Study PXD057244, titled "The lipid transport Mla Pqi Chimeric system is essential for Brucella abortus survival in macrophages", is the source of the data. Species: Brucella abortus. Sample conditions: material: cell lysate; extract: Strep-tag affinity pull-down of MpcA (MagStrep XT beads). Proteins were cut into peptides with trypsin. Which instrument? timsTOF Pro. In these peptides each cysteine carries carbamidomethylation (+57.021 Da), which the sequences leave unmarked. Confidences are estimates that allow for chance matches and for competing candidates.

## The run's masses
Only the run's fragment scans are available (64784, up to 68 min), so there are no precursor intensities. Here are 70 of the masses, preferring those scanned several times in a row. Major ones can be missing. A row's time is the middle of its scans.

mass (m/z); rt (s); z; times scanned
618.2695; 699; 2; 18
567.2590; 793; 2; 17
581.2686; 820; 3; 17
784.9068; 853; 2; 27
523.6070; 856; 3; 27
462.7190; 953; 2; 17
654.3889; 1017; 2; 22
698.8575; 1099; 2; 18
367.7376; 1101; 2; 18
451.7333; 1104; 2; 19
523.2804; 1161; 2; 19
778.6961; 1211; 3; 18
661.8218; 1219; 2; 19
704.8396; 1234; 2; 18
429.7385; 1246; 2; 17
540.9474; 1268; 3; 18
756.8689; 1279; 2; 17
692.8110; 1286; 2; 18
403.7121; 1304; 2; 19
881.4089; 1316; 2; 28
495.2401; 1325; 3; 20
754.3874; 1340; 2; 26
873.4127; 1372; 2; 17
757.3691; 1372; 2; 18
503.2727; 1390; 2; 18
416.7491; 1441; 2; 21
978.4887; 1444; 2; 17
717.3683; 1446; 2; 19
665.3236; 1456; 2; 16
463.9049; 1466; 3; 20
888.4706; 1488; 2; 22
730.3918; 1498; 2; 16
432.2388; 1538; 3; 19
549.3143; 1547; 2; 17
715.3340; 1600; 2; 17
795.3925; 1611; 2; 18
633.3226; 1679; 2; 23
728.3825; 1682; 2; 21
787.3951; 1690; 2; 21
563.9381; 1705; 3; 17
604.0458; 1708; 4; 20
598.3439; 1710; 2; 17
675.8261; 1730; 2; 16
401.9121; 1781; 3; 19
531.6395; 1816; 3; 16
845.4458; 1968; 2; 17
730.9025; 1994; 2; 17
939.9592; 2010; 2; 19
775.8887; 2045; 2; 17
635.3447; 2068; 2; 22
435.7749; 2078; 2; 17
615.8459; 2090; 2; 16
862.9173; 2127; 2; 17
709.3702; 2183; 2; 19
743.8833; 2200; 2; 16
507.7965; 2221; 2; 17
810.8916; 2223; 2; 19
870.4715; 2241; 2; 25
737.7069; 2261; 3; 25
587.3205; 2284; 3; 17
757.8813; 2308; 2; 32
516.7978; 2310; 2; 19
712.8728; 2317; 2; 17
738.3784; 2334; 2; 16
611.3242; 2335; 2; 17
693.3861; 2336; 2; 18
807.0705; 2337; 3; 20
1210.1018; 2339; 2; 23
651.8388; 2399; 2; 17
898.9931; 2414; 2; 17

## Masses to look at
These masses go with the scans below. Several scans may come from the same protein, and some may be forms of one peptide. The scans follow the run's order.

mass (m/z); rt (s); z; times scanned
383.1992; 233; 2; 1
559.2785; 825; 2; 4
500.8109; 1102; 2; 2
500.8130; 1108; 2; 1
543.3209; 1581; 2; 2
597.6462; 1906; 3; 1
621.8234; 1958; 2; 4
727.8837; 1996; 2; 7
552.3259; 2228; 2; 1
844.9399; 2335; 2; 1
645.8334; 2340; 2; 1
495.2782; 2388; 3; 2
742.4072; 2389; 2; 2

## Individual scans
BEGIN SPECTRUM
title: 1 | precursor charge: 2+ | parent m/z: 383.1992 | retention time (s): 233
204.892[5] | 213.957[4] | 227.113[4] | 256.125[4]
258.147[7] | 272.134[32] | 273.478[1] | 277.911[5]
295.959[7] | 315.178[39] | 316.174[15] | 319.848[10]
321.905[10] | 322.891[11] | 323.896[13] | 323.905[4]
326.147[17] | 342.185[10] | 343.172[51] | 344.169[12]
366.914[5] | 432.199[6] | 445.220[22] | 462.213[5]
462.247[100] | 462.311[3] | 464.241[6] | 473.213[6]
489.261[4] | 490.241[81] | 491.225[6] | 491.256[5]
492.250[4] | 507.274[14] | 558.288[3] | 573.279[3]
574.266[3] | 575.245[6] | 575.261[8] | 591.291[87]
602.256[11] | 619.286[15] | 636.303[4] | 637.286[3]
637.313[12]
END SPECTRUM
Explained peaks: none
Likeliest peptide: no confident match

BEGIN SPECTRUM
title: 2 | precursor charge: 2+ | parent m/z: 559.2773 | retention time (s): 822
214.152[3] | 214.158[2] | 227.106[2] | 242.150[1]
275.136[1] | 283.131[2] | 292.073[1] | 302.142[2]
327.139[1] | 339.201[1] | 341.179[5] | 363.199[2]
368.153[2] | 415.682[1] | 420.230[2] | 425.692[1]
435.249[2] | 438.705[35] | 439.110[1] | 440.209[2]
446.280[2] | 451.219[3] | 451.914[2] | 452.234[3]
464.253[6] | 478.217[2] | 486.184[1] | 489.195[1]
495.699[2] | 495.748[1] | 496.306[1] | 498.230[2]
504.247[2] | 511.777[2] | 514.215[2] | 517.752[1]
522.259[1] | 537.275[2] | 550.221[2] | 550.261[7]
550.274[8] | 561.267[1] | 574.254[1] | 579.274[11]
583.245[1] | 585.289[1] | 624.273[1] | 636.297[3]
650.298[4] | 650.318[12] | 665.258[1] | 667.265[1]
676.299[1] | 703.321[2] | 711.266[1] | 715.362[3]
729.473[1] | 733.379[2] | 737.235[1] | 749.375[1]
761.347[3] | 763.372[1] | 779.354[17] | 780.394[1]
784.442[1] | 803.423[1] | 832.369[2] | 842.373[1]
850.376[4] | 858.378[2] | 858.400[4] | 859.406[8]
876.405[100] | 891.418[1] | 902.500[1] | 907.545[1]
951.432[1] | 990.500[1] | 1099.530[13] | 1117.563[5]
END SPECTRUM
Explained peaks: {"214.16": "a2", "242.15": "b2", "339.20": "b3", "363.20": "y3", "438.71": "y8++", "451.22": "b4-NH3", "464.25": "y4", "514.22": "int(PEADT)", "522.26": "b5-NH3", "550.27": "precursor-H2O++", "561.27": "y5-H2O", "579.27": "y5", "636.30": "b6-H2O", "650.32": "y6", "761.35": "y7-H2O", "779.35": "y7", "858.40": "y8-H2O", "876.41": "y8"}
Likeliest peptide: QLPEADTSTR [0.99]
From: D-3-phosphoglycerate dehydrogenase (serA-1, Q57BJ5)

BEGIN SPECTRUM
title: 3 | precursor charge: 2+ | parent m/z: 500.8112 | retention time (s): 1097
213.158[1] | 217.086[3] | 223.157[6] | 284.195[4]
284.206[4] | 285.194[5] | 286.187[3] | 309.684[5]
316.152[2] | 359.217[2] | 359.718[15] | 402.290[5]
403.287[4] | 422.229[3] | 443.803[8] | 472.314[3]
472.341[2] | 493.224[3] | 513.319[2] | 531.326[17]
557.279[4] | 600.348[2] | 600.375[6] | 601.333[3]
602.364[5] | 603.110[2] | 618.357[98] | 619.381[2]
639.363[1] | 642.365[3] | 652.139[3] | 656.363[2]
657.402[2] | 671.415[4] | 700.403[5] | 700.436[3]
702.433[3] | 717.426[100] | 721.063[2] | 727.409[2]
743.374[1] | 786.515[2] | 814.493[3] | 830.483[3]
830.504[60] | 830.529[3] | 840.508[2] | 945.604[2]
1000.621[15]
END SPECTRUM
Explained peaks: {"213.16": "int(IV)", "284.20": "b3", "286.19": "y2-NH3", "309.68": "y5++", "316.15": "int(VSE)", "359.22": "y6++", "402.29": "y3", "513.32": "y4-H2O", "531.33": "y4", "600.35": "y5-H2O", "601.33": "y5-NH3", "618.36": "y5", "700.40": "y6-NH3", "717.43": "y6", "830.50": "y7", "1000.62": "precursor"}
Likeliest peptide: GIIVSEVKR [0.99]
From: D-3-phosphoglycerate dehydrogenase (serA-1, Q57BJ5)

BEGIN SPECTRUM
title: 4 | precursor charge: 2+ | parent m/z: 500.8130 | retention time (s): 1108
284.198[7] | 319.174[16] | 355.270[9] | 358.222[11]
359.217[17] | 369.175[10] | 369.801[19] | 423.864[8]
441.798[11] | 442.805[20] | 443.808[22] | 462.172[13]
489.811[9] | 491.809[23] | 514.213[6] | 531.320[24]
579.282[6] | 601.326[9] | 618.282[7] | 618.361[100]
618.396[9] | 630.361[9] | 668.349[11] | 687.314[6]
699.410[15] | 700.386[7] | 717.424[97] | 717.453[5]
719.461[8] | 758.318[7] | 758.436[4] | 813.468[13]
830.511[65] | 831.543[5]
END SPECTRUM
The same precursor as scan 3 and at about the same time. Shared peaks include scan 3's b3, y4, y5, y6, y6++ and y7.
Explained peaks: {"284.20": "b3", "359.22": "y6++", "491.81": "precursor-H2O++", "531.32": "y4", "601.33": "y5-NH3", "618.36": "y5", "699.41": "y6-H2O", "717.42": "y6", "830.51": "y7"}
Likeliest peptide: GIIVSEVKR [0.99]
From: D-3-phosphoglycerate dehydrogenase (serA-1, Q57BJ5)

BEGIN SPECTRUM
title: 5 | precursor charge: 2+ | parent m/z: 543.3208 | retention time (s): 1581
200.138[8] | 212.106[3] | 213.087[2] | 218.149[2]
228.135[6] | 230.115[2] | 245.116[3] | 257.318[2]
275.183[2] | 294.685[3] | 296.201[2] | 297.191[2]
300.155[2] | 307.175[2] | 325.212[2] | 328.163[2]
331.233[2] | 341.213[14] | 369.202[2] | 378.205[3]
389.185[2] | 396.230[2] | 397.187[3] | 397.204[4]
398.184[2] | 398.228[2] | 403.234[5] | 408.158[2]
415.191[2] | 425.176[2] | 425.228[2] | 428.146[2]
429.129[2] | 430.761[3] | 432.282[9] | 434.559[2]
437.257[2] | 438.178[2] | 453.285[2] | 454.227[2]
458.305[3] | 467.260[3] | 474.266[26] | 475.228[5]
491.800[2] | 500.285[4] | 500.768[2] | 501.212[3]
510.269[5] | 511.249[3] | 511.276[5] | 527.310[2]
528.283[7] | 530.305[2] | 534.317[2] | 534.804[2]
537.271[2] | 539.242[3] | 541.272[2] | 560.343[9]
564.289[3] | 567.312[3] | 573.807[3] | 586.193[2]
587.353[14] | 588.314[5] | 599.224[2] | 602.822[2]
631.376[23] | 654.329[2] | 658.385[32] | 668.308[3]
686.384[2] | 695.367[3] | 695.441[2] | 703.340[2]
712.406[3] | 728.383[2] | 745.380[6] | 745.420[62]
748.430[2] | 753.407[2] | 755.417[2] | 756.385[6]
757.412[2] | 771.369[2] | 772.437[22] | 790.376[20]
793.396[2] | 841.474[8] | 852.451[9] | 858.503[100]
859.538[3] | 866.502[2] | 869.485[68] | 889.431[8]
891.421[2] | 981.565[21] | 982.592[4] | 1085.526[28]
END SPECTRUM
Explained peaks: {"200.14": "a2", "218.15": "y2", "228.14": "b2", "331.23": "y3", "341.21": "b3", "415.19": "int(NAQT)", "432.28": "y4", "437.26": "b4-H2O", "534.32": "precursor-H2O++", "534.80": "precursor-NH3++", "560.34": "y5", "631.38": "y6", "728.38": "y7-NH3", "745.42": "y7", "755.42": "b7", "841.47": "y8-NH3", "858.50": "y8"}
Likeliest peptide: NIINAQTLAK [0.99]
From: D-3-phosphoglycerate dehydrogenase (serA-1, Q57BJ5)

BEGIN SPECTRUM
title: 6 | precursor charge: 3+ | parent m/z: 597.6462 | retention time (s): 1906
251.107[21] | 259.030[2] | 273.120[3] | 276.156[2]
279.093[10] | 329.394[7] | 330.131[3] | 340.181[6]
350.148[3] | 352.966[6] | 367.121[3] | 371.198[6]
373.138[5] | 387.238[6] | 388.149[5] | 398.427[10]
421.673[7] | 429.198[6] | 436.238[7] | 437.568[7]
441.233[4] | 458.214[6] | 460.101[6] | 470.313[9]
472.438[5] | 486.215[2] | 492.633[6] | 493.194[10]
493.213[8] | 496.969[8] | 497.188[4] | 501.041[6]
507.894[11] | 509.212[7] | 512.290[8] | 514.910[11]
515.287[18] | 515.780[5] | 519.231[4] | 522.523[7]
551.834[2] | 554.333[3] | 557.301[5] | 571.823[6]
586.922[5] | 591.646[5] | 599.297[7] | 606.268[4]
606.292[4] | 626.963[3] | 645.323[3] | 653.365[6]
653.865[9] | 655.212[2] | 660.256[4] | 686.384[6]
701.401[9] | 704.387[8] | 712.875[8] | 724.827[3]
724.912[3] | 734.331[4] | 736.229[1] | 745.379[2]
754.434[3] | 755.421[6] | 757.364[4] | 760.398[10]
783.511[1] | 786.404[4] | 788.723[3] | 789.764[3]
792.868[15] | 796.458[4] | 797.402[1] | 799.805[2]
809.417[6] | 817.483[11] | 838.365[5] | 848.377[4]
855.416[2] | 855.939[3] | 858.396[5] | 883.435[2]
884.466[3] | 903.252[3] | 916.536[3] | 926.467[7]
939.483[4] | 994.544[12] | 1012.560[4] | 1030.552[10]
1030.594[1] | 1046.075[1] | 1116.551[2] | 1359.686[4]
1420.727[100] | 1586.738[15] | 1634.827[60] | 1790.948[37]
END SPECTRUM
Explained peaks: {"276.16": "y2", "330.13": "int(DVD)", "371.20": "b4", "429.20": "int(VDVD)", "486.22": "b5", "493.19": "int(DVDY)", "515.29": "y9++", "571.82": "y10++", "591.65": "precursor-H2O+++", "653.37": "y11++", "653.87": "y11++ iso1", "686.38": "y6-H2O", "704.39": "y6", "760.40": "y13++", "809.42": "y14-NH3++", "817.48": "y7", "1420.73": "y12", "1634.83": "y14"}
Likeliest peptide: GVDVDYLPDLGKDKEK [0.99]
From: D-3-phosphoglycerate dehydrogenase (serA-1, Q57BJ5)

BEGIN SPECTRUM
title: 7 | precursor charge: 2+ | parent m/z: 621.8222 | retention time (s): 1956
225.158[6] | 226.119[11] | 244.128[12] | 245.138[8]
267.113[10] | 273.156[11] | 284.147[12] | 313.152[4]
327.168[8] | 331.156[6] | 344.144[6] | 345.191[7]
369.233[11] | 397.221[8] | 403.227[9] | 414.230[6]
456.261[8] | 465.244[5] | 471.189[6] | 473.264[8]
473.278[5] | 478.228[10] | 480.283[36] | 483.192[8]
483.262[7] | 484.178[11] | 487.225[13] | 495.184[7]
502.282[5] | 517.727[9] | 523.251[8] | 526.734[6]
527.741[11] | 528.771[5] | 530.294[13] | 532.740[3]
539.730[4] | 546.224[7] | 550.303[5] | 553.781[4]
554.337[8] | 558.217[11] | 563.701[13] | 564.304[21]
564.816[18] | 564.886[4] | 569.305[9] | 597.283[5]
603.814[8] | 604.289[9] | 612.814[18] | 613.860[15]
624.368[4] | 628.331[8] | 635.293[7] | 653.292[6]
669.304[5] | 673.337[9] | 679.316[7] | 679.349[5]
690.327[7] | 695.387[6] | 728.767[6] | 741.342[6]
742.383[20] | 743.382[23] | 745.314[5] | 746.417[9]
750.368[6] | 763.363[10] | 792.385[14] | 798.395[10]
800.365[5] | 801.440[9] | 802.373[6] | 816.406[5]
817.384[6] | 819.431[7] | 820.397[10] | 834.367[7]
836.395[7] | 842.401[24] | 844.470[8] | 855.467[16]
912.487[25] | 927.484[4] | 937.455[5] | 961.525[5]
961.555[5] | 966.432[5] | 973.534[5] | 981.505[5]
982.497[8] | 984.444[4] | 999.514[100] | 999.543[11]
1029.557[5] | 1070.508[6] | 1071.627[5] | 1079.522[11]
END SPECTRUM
Explained peaks: {"226.12": "b2-H2O", "244.13": "b2", "273.16": "int(KSG)", "313.15": "b3-H2O", "331.16": "b3", "480.28": "y4", "483.26": "b5-H2O", "564.30": "y10++", "612.81": "precursor-H2O++", "742.38": "y6", "763.36": "b7", "792.39": "a8", "802.37": "b8-H2O", "820.40": "b8", "855.47": "y7", "912.49": "y8", "966.43": "b9-NH3", "981.51": "y9-H2O", "982.50": "y9-NH3", "999.51": "y9", "1079.52": "b10-NH3"}
Likeliest peptide: DKSGIFDGYIK [0.99]
From: D-3-phosphoglycerate dehydrogenase (serA-1, Q57BJ5)

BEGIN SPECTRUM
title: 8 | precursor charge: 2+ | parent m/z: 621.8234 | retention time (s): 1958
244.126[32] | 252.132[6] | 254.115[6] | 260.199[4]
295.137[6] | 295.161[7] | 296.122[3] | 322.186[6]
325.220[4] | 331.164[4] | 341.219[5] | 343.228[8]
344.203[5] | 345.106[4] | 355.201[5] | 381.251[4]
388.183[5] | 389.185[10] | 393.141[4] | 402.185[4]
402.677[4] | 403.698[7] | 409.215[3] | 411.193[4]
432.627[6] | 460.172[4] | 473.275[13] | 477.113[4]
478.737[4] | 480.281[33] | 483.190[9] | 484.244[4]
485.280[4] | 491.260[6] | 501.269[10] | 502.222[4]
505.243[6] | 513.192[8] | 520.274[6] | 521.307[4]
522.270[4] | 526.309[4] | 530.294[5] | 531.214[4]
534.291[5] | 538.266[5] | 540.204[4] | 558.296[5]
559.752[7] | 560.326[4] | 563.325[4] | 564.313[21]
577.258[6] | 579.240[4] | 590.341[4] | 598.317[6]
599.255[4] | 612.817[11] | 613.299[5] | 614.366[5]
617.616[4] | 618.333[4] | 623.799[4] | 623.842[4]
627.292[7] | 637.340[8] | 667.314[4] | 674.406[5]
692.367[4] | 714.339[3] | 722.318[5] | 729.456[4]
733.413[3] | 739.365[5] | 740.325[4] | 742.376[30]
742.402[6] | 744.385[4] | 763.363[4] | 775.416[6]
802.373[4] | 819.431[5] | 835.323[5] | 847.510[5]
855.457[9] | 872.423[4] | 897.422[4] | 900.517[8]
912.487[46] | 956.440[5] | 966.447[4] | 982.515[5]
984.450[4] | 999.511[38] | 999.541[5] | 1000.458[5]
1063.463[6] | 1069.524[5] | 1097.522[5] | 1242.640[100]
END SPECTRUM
Same precursor as scan 7 and at about the same time. Shared peaks include that scan's b3, b7, y4, y6, y7, y8, y9 and y10++.
Explained peaks: {"244.13": "b2", "260.20": "y2", "331.16": "b3", "388.18": "b4", "402.19": "b8-NH3++", "473.28": "a5", "480.28": "y4", "483.19": "int(FDGY)", "484.24": "b5-NH3", "491.26": "y9-H2O++", "501.27": "b5", "564.31": "y10++", "612.82": "precursor-H2O++", "613.30": "precursor-NH3++", "742.38": "y6", "763.36": "b7", "802.37": "b8-H2O", "855.46": "y7", "912.49": "y8", "999.51": "y9", "1242.64": "precursor"}
Likeliest peptide: DKSGIFDGYIK [0.99]
From: D-3-phosphoglycerate dehydrogenase (serA-1, Q57BJ5)

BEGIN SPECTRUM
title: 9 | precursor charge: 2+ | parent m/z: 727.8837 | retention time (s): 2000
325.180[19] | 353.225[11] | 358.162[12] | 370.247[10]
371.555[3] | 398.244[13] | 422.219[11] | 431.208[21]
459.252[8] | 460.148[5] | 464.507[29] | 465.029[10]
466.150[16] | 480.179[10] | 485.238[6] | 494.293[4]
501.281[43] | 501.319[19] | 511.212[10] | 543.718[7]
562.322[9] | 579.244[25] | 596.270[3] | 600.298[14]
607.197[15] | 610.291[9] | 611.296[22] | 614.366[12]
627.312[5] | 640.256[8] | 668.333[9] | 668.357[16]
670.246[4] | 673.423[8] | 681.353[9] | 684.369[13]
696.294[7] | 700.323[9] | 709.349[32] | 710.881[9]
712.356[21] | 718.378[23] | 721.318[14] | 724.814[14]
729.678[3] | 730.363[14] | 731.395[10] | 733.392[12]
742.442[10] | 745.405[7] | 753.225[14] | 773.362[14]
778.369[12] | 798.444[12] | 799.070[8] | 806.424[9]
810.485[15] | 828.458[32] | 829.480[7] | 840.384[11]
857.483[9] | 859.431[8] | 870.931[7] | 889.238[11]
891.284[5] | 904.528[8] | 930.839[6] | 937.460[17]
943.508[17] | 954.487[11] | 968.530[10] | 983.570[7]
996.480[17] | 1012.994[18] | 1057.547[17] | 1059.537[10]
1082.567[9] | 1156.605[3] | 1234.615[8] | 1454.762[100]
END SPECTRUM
Explained peaks: {"370.25": "a5", "398.24": "b5", "501.28": "y5", "610.29": "b7-NH3", "614.37": "y6", "627.31": "b7", "709.35": "b8-NH3", "712.36": "y7-NH3", "828.46": "y8", "937.46": "b10-NH3", "954.49": "b10", "1057.55": "y10", "1156.61": "y11", "1454.76": "precursor"}
Likeliest peptide: AGIGVDNVDIPAASR [0.90]
From: D-3-phosphoglycerate dehydrogenase (serA-1, Q57BJ5)

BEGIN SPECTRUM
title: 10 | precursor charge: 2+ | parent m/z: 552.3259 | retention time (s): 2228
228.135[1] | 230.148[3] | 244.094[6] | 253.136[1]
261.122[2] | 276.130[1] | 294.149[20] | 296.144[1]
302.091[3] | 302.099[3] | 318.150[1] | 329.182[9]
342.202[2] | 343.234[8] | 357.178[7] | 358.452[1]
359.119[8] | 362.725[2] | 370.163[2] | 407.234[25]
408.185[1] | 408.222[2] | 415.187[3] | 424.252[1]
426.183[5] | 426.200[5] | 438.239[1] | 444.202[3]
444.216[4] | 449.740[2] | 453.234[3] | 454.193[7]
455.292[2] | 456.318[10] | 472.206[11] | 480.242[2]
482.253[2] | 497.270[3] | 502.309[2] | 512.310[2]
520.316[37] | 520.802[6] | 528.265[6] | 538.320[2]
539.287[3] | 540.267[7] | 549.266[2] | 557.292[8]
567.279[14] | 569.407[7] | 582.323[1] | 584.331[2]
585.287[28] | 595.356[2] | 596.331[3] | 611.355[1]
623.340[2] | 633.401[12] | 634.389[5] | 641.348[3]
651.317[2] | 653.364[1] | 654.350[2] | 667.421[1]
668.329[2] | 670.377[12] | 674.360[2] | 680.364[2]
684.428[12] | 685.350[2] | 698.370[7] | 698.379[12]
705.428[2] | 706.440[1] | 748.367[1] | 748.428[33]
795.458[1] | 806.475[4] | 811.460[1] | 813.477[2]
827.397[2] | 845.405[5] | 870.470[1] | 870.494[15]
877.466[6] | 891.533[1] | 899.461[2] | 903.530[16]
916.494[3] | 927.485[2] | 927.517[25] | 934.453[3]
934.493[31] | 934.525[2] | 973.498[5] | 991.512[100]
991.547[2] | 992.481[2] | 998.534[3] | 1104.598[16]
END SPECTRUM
Explained peaks: {"634.39": "y5", "680.36": "b7-NH3", "705.43": "y6", "806.48": "y7", "903.53": "y8"}
Likeliest peptide: LSPTAVQIFK [0.60]
From: D-3-phosphoglycerate dehydrogenase (serA-1, Q57BJ5), if the peptide is right
Probable co-eluting peptide: IGGEDLLIM(ox)K (2+), giving b3 228.14, y2 294.15, b4 357.18, y3 407.23, b5 472.21, y4 520.32, b6 585.29, y5 633.40, b7 698.37, y6 748.43, b8 811.46, y7 877.47, y8 934.49, y9 991.51

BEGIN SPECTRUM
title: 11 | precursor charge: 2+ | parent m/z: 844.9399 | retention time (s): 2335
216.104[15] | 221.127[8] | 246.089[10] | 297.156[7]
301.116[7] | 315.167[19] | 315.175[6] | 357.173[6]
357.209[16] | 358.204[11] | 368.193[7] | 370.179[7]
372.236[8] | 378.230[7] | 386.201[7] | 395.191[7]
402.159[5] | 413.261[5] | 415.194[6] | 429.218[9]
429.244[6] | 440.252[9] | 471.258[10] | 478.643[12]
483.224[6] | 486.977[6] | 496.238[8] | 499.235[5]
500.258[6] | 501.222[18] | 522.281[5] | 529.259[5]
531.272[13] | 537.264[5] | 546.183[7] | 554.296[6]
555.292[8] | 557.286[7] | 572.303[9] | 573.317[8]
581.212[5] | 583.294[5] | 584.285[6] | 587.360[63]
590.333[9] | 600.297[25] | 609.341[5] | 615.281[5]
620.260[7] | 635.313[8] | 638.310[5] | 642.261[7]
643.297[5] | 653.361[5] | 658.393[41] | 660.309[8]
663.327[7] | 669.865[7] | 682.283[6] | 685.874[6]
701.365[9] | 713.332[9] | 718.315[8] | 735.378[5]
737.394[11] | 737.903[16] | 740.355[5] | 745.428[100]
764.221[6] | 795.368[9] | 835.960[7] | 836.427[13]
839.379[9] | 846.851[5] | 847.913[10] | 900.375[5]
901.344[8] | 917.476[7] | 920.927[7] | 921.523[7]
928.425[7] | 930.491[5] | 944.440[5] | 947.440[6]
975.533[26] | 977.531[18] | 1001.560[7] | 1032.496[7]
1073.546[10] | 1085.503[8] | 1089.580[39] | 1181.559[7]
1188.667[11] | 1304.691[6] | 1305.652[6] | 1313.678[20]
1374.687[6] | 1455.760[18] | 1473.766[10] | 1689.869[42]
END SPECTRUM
Explained peaks: {"246.09": "int(NM)", "297.16": "b3-H2O", "315.17": "b3", "368.19": "b4-H2O", "386.20": "b4", "483.22": "b5-H2O", "501.22": "b5", "572.30": "a6", "587.36": "y5", "600.30": "b6", "658.39": "y6", "737.39": "y14++", "745.43": "y7", "836.43": "precursor-NH3++", "944.44": "b9", "975.53": "y9", "1085.50": "b11-NH3", "1089.58": "y10", "1181.56": "b12-H2O", "1188.67": "y11", "1374.69": "y13", "1455.76": "y14-H2O", "1473.77": "y14"}
Likeliest peptide: SQVADVNMVSAPIMVK [0.99]
From: D-3-phosphoglycerate dehydrogenase (serA-1, Q57BJ5)

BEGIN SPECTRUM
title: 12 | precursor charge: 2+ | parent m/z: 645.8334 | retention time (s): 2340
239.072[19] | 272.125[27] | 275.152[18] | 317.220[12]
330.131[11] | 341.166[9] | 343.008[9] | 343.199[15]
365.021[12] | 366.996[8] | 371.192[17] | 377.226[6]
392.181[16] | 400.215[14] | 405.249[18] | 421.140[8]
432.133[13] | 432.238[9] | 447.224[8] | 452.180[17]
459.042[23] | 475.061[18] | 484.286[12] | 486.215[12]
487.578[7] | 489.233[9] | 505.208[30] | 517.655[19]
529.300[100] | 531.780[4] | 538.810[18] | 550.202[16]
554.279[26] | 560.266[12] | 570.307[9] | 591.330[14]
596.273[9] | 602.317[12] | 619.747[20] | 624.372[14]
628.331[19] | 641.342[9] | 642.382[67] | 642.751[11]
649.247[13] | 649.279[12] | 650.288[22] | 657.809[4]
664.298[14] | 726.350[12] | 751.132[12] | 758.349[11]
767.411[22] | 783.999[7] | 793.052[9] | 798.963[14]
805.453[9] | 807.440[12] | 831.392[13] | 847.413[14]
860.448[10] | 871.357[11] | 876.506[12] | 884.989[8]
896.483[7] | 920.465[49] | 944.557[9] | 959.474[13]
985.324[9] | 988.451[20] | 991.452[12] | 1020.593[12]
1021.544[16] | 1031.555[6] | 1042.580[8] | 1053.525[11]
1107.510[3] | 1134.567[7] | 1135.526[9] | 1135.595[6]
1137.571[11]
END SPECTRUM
Against scan 6, the neutral mass is about 500.26 Da lighter. Shared peaks include that scan's b4 and b5. Moved by the same mass: that scan's y7 to 317.22 (y3 here), y12 to 920.47 (y8 here), y14 to 1134.57 (y10 here).
Explained peaks: {"272.13": "b3", "317.22": "y3", "330.13": "int(DVD)", "343.20": "a4", "371.19": "b4", "392.18": "int(DYL)", "432.24": "y4", "486.22": "b5", "489.23": "int(DYLP)", "529.30": "y5", "624.37": "y6-H2O", "642.38": "y6", "649.28": "b6", "805.45": "y7", "920.47": "y8", "1134.57": "y10"}
Likeliest peptide: GVDVDYLPDLGK [0.99]
From: D-3-phosphoglycerate dehydrogenase (serA-1, Q57BJ5)

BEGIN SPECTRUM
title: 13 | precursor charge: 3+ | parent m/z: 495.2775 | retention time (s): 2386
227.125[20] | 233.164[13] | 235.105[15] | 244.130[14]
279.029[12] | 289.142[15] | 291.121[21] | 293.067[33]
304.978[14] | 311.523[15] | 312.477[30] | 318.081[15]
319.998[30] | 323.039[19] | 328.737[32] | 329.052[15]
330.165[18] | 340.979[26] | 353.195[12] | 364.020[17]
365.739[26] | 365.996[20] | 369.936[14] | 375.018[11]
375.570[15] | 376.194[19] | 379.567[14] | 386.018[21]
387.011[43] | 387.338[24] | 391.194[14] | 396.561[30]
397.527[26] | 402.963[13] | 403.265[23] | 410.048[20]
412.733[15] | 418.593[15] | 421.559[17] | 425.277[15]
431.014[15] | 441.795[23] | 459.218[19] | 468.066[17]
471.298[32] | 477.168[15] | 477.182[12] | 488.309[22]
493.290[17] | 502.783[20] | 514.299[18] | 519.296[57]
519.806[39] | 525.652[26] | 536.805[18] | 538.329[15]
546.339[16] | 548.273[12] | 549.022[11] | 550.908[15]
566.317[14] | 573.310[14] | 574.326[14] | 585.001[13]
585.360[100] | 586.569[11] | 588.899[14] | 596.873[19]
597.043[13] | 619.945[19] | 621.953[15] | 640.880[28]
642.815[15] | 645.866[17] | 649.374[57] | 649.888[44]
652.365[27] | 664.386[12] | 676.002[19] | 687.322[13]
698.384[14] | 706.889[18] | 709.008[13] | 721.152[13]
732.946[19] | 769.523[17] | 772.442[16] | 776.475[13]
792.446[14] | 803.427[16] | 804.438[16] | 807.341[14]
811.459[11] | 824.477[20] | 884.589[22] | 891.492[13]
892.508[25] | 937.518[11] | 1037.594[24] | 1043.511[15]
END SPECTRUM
Explained peaks: {"244.13": "y2-H2O", "488.31": "y4", "519.30": "y9++", "548.27": "b5", "585.36": "y5", "649.37": "y11++", "698.38": "y12-NH3++", "706.89": "y12++", "1037.59": "y9"}
Likeliest peptide: ADFITLHTPLIDK [0.99]
From: D-3-phosphoglycerate dehydrogenase (serA-1, Q57BJ5)

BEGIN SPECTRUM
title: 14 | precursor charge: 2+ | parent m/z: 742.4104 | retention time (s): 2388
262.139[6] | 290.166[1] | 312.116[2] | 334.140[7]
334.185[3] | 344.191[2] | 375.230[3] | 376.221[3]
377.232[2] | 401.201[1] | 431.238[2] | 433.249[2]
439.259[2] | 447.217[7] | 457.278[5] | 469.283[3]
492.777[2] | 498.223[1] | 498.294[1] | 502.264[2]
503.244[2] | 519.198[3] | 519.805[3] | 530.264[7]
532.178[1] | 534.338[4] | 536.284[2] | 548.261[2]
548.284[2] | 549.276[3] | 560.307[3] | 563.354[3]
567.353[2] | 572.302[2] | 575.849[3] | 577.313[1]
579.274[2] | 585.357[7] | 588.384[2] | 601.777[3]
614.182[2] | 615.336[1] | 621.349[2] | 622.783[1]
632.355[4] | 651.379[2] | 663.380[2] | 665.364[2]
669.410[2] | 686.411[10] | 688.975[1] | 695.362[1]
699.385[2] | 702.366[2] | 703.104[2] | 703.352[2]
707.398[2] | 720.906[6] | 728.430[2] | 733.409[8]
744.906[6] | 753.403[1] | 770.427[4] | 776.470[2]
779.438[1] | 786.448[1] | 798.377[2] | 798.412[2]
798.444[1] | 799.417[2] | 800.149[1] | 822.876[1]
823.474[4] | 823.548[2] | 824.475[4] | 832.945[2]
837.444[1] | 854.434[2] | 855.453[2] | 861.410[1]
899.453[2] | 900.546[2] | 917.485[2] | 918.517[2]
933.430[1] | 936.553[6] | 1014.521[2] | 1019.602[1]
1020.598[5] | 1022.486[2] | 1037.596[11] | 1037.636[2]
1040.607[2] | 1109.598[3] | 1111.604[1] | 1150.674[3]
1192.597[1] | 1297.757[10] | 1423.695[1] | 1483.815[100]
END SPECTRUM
The same neutral mass as scan 13, in a different charge state and at about the same time. Shared peaks include scan 13's b5, y5 and y9.
Explained peaks: {"262.14": "y2", "334.14": "b3", "375.23": "y3", "447.22": "b4", "530.26": "b5-H2O", "548.26": "b5", "567.35": "y5-H2O", "575.85": "y10++", "585.36": "y5", "686.41": "y6", "733.41": "precursor-H2O++", "798.41": "b7", "823.47": "y7", "824.48": "y7 iso1", "899.45": "b8", "936.55": "y8", "1019.60": "y9-H2O", "1037.60": "y9", "1109.60": "b10", "1150.67": "y10", "1297.76": "y11", "1483.82": "precursor"}
Likeliest peptide: ADFITLHTPLIDK [0.99]
From: D-3-phosphoglycerate dehydrogenase (serA-1, Q57BJ5)

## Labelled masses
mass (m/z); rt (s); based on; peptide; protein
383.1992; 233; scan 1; unlabelled; -
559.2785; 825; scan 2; QLPEADTSTR; serA-1
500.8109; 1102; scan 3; GIIVSEVKR; serA-1
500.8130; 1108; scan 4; GIIVSEVKR; serA-1
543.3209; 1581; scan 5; NIINAQTLAK; serA-1
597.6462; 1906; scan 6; GVDVDYLPDLGKDKEK; serA-1
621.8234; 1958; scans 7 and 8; DKSGIFDGYIK; serA-1
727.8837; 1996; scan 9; AGIGVDNVDIPAASR; serA-1
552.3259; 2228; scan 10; LSPTAVQIFK (uncertain); serA-1, if the peptide is right
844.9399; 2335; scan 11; SQVADVNMVSAPIMVK; serA-1
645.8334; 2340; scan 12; GVDVDYLPDLGK; serA-1
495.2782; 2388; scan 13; ADFITLHTPLIDK; serA-1
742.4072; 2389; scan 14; ADFITLHTPLIDK; serA-1

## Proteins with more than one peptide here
- Scans 2, 3, 4, 5, 6, 7, 8, 9, 11, 12, 13 and 14: 9 peptides of D-3-phosphoglycerate dehydrogenase (serA-1, Q57BJ5). These scans cover residues 23-38, 74-88, 118-127, 198-210, 213-222, 379-394 and 397-416 of its 533 residues. Scan 10 may belong here too.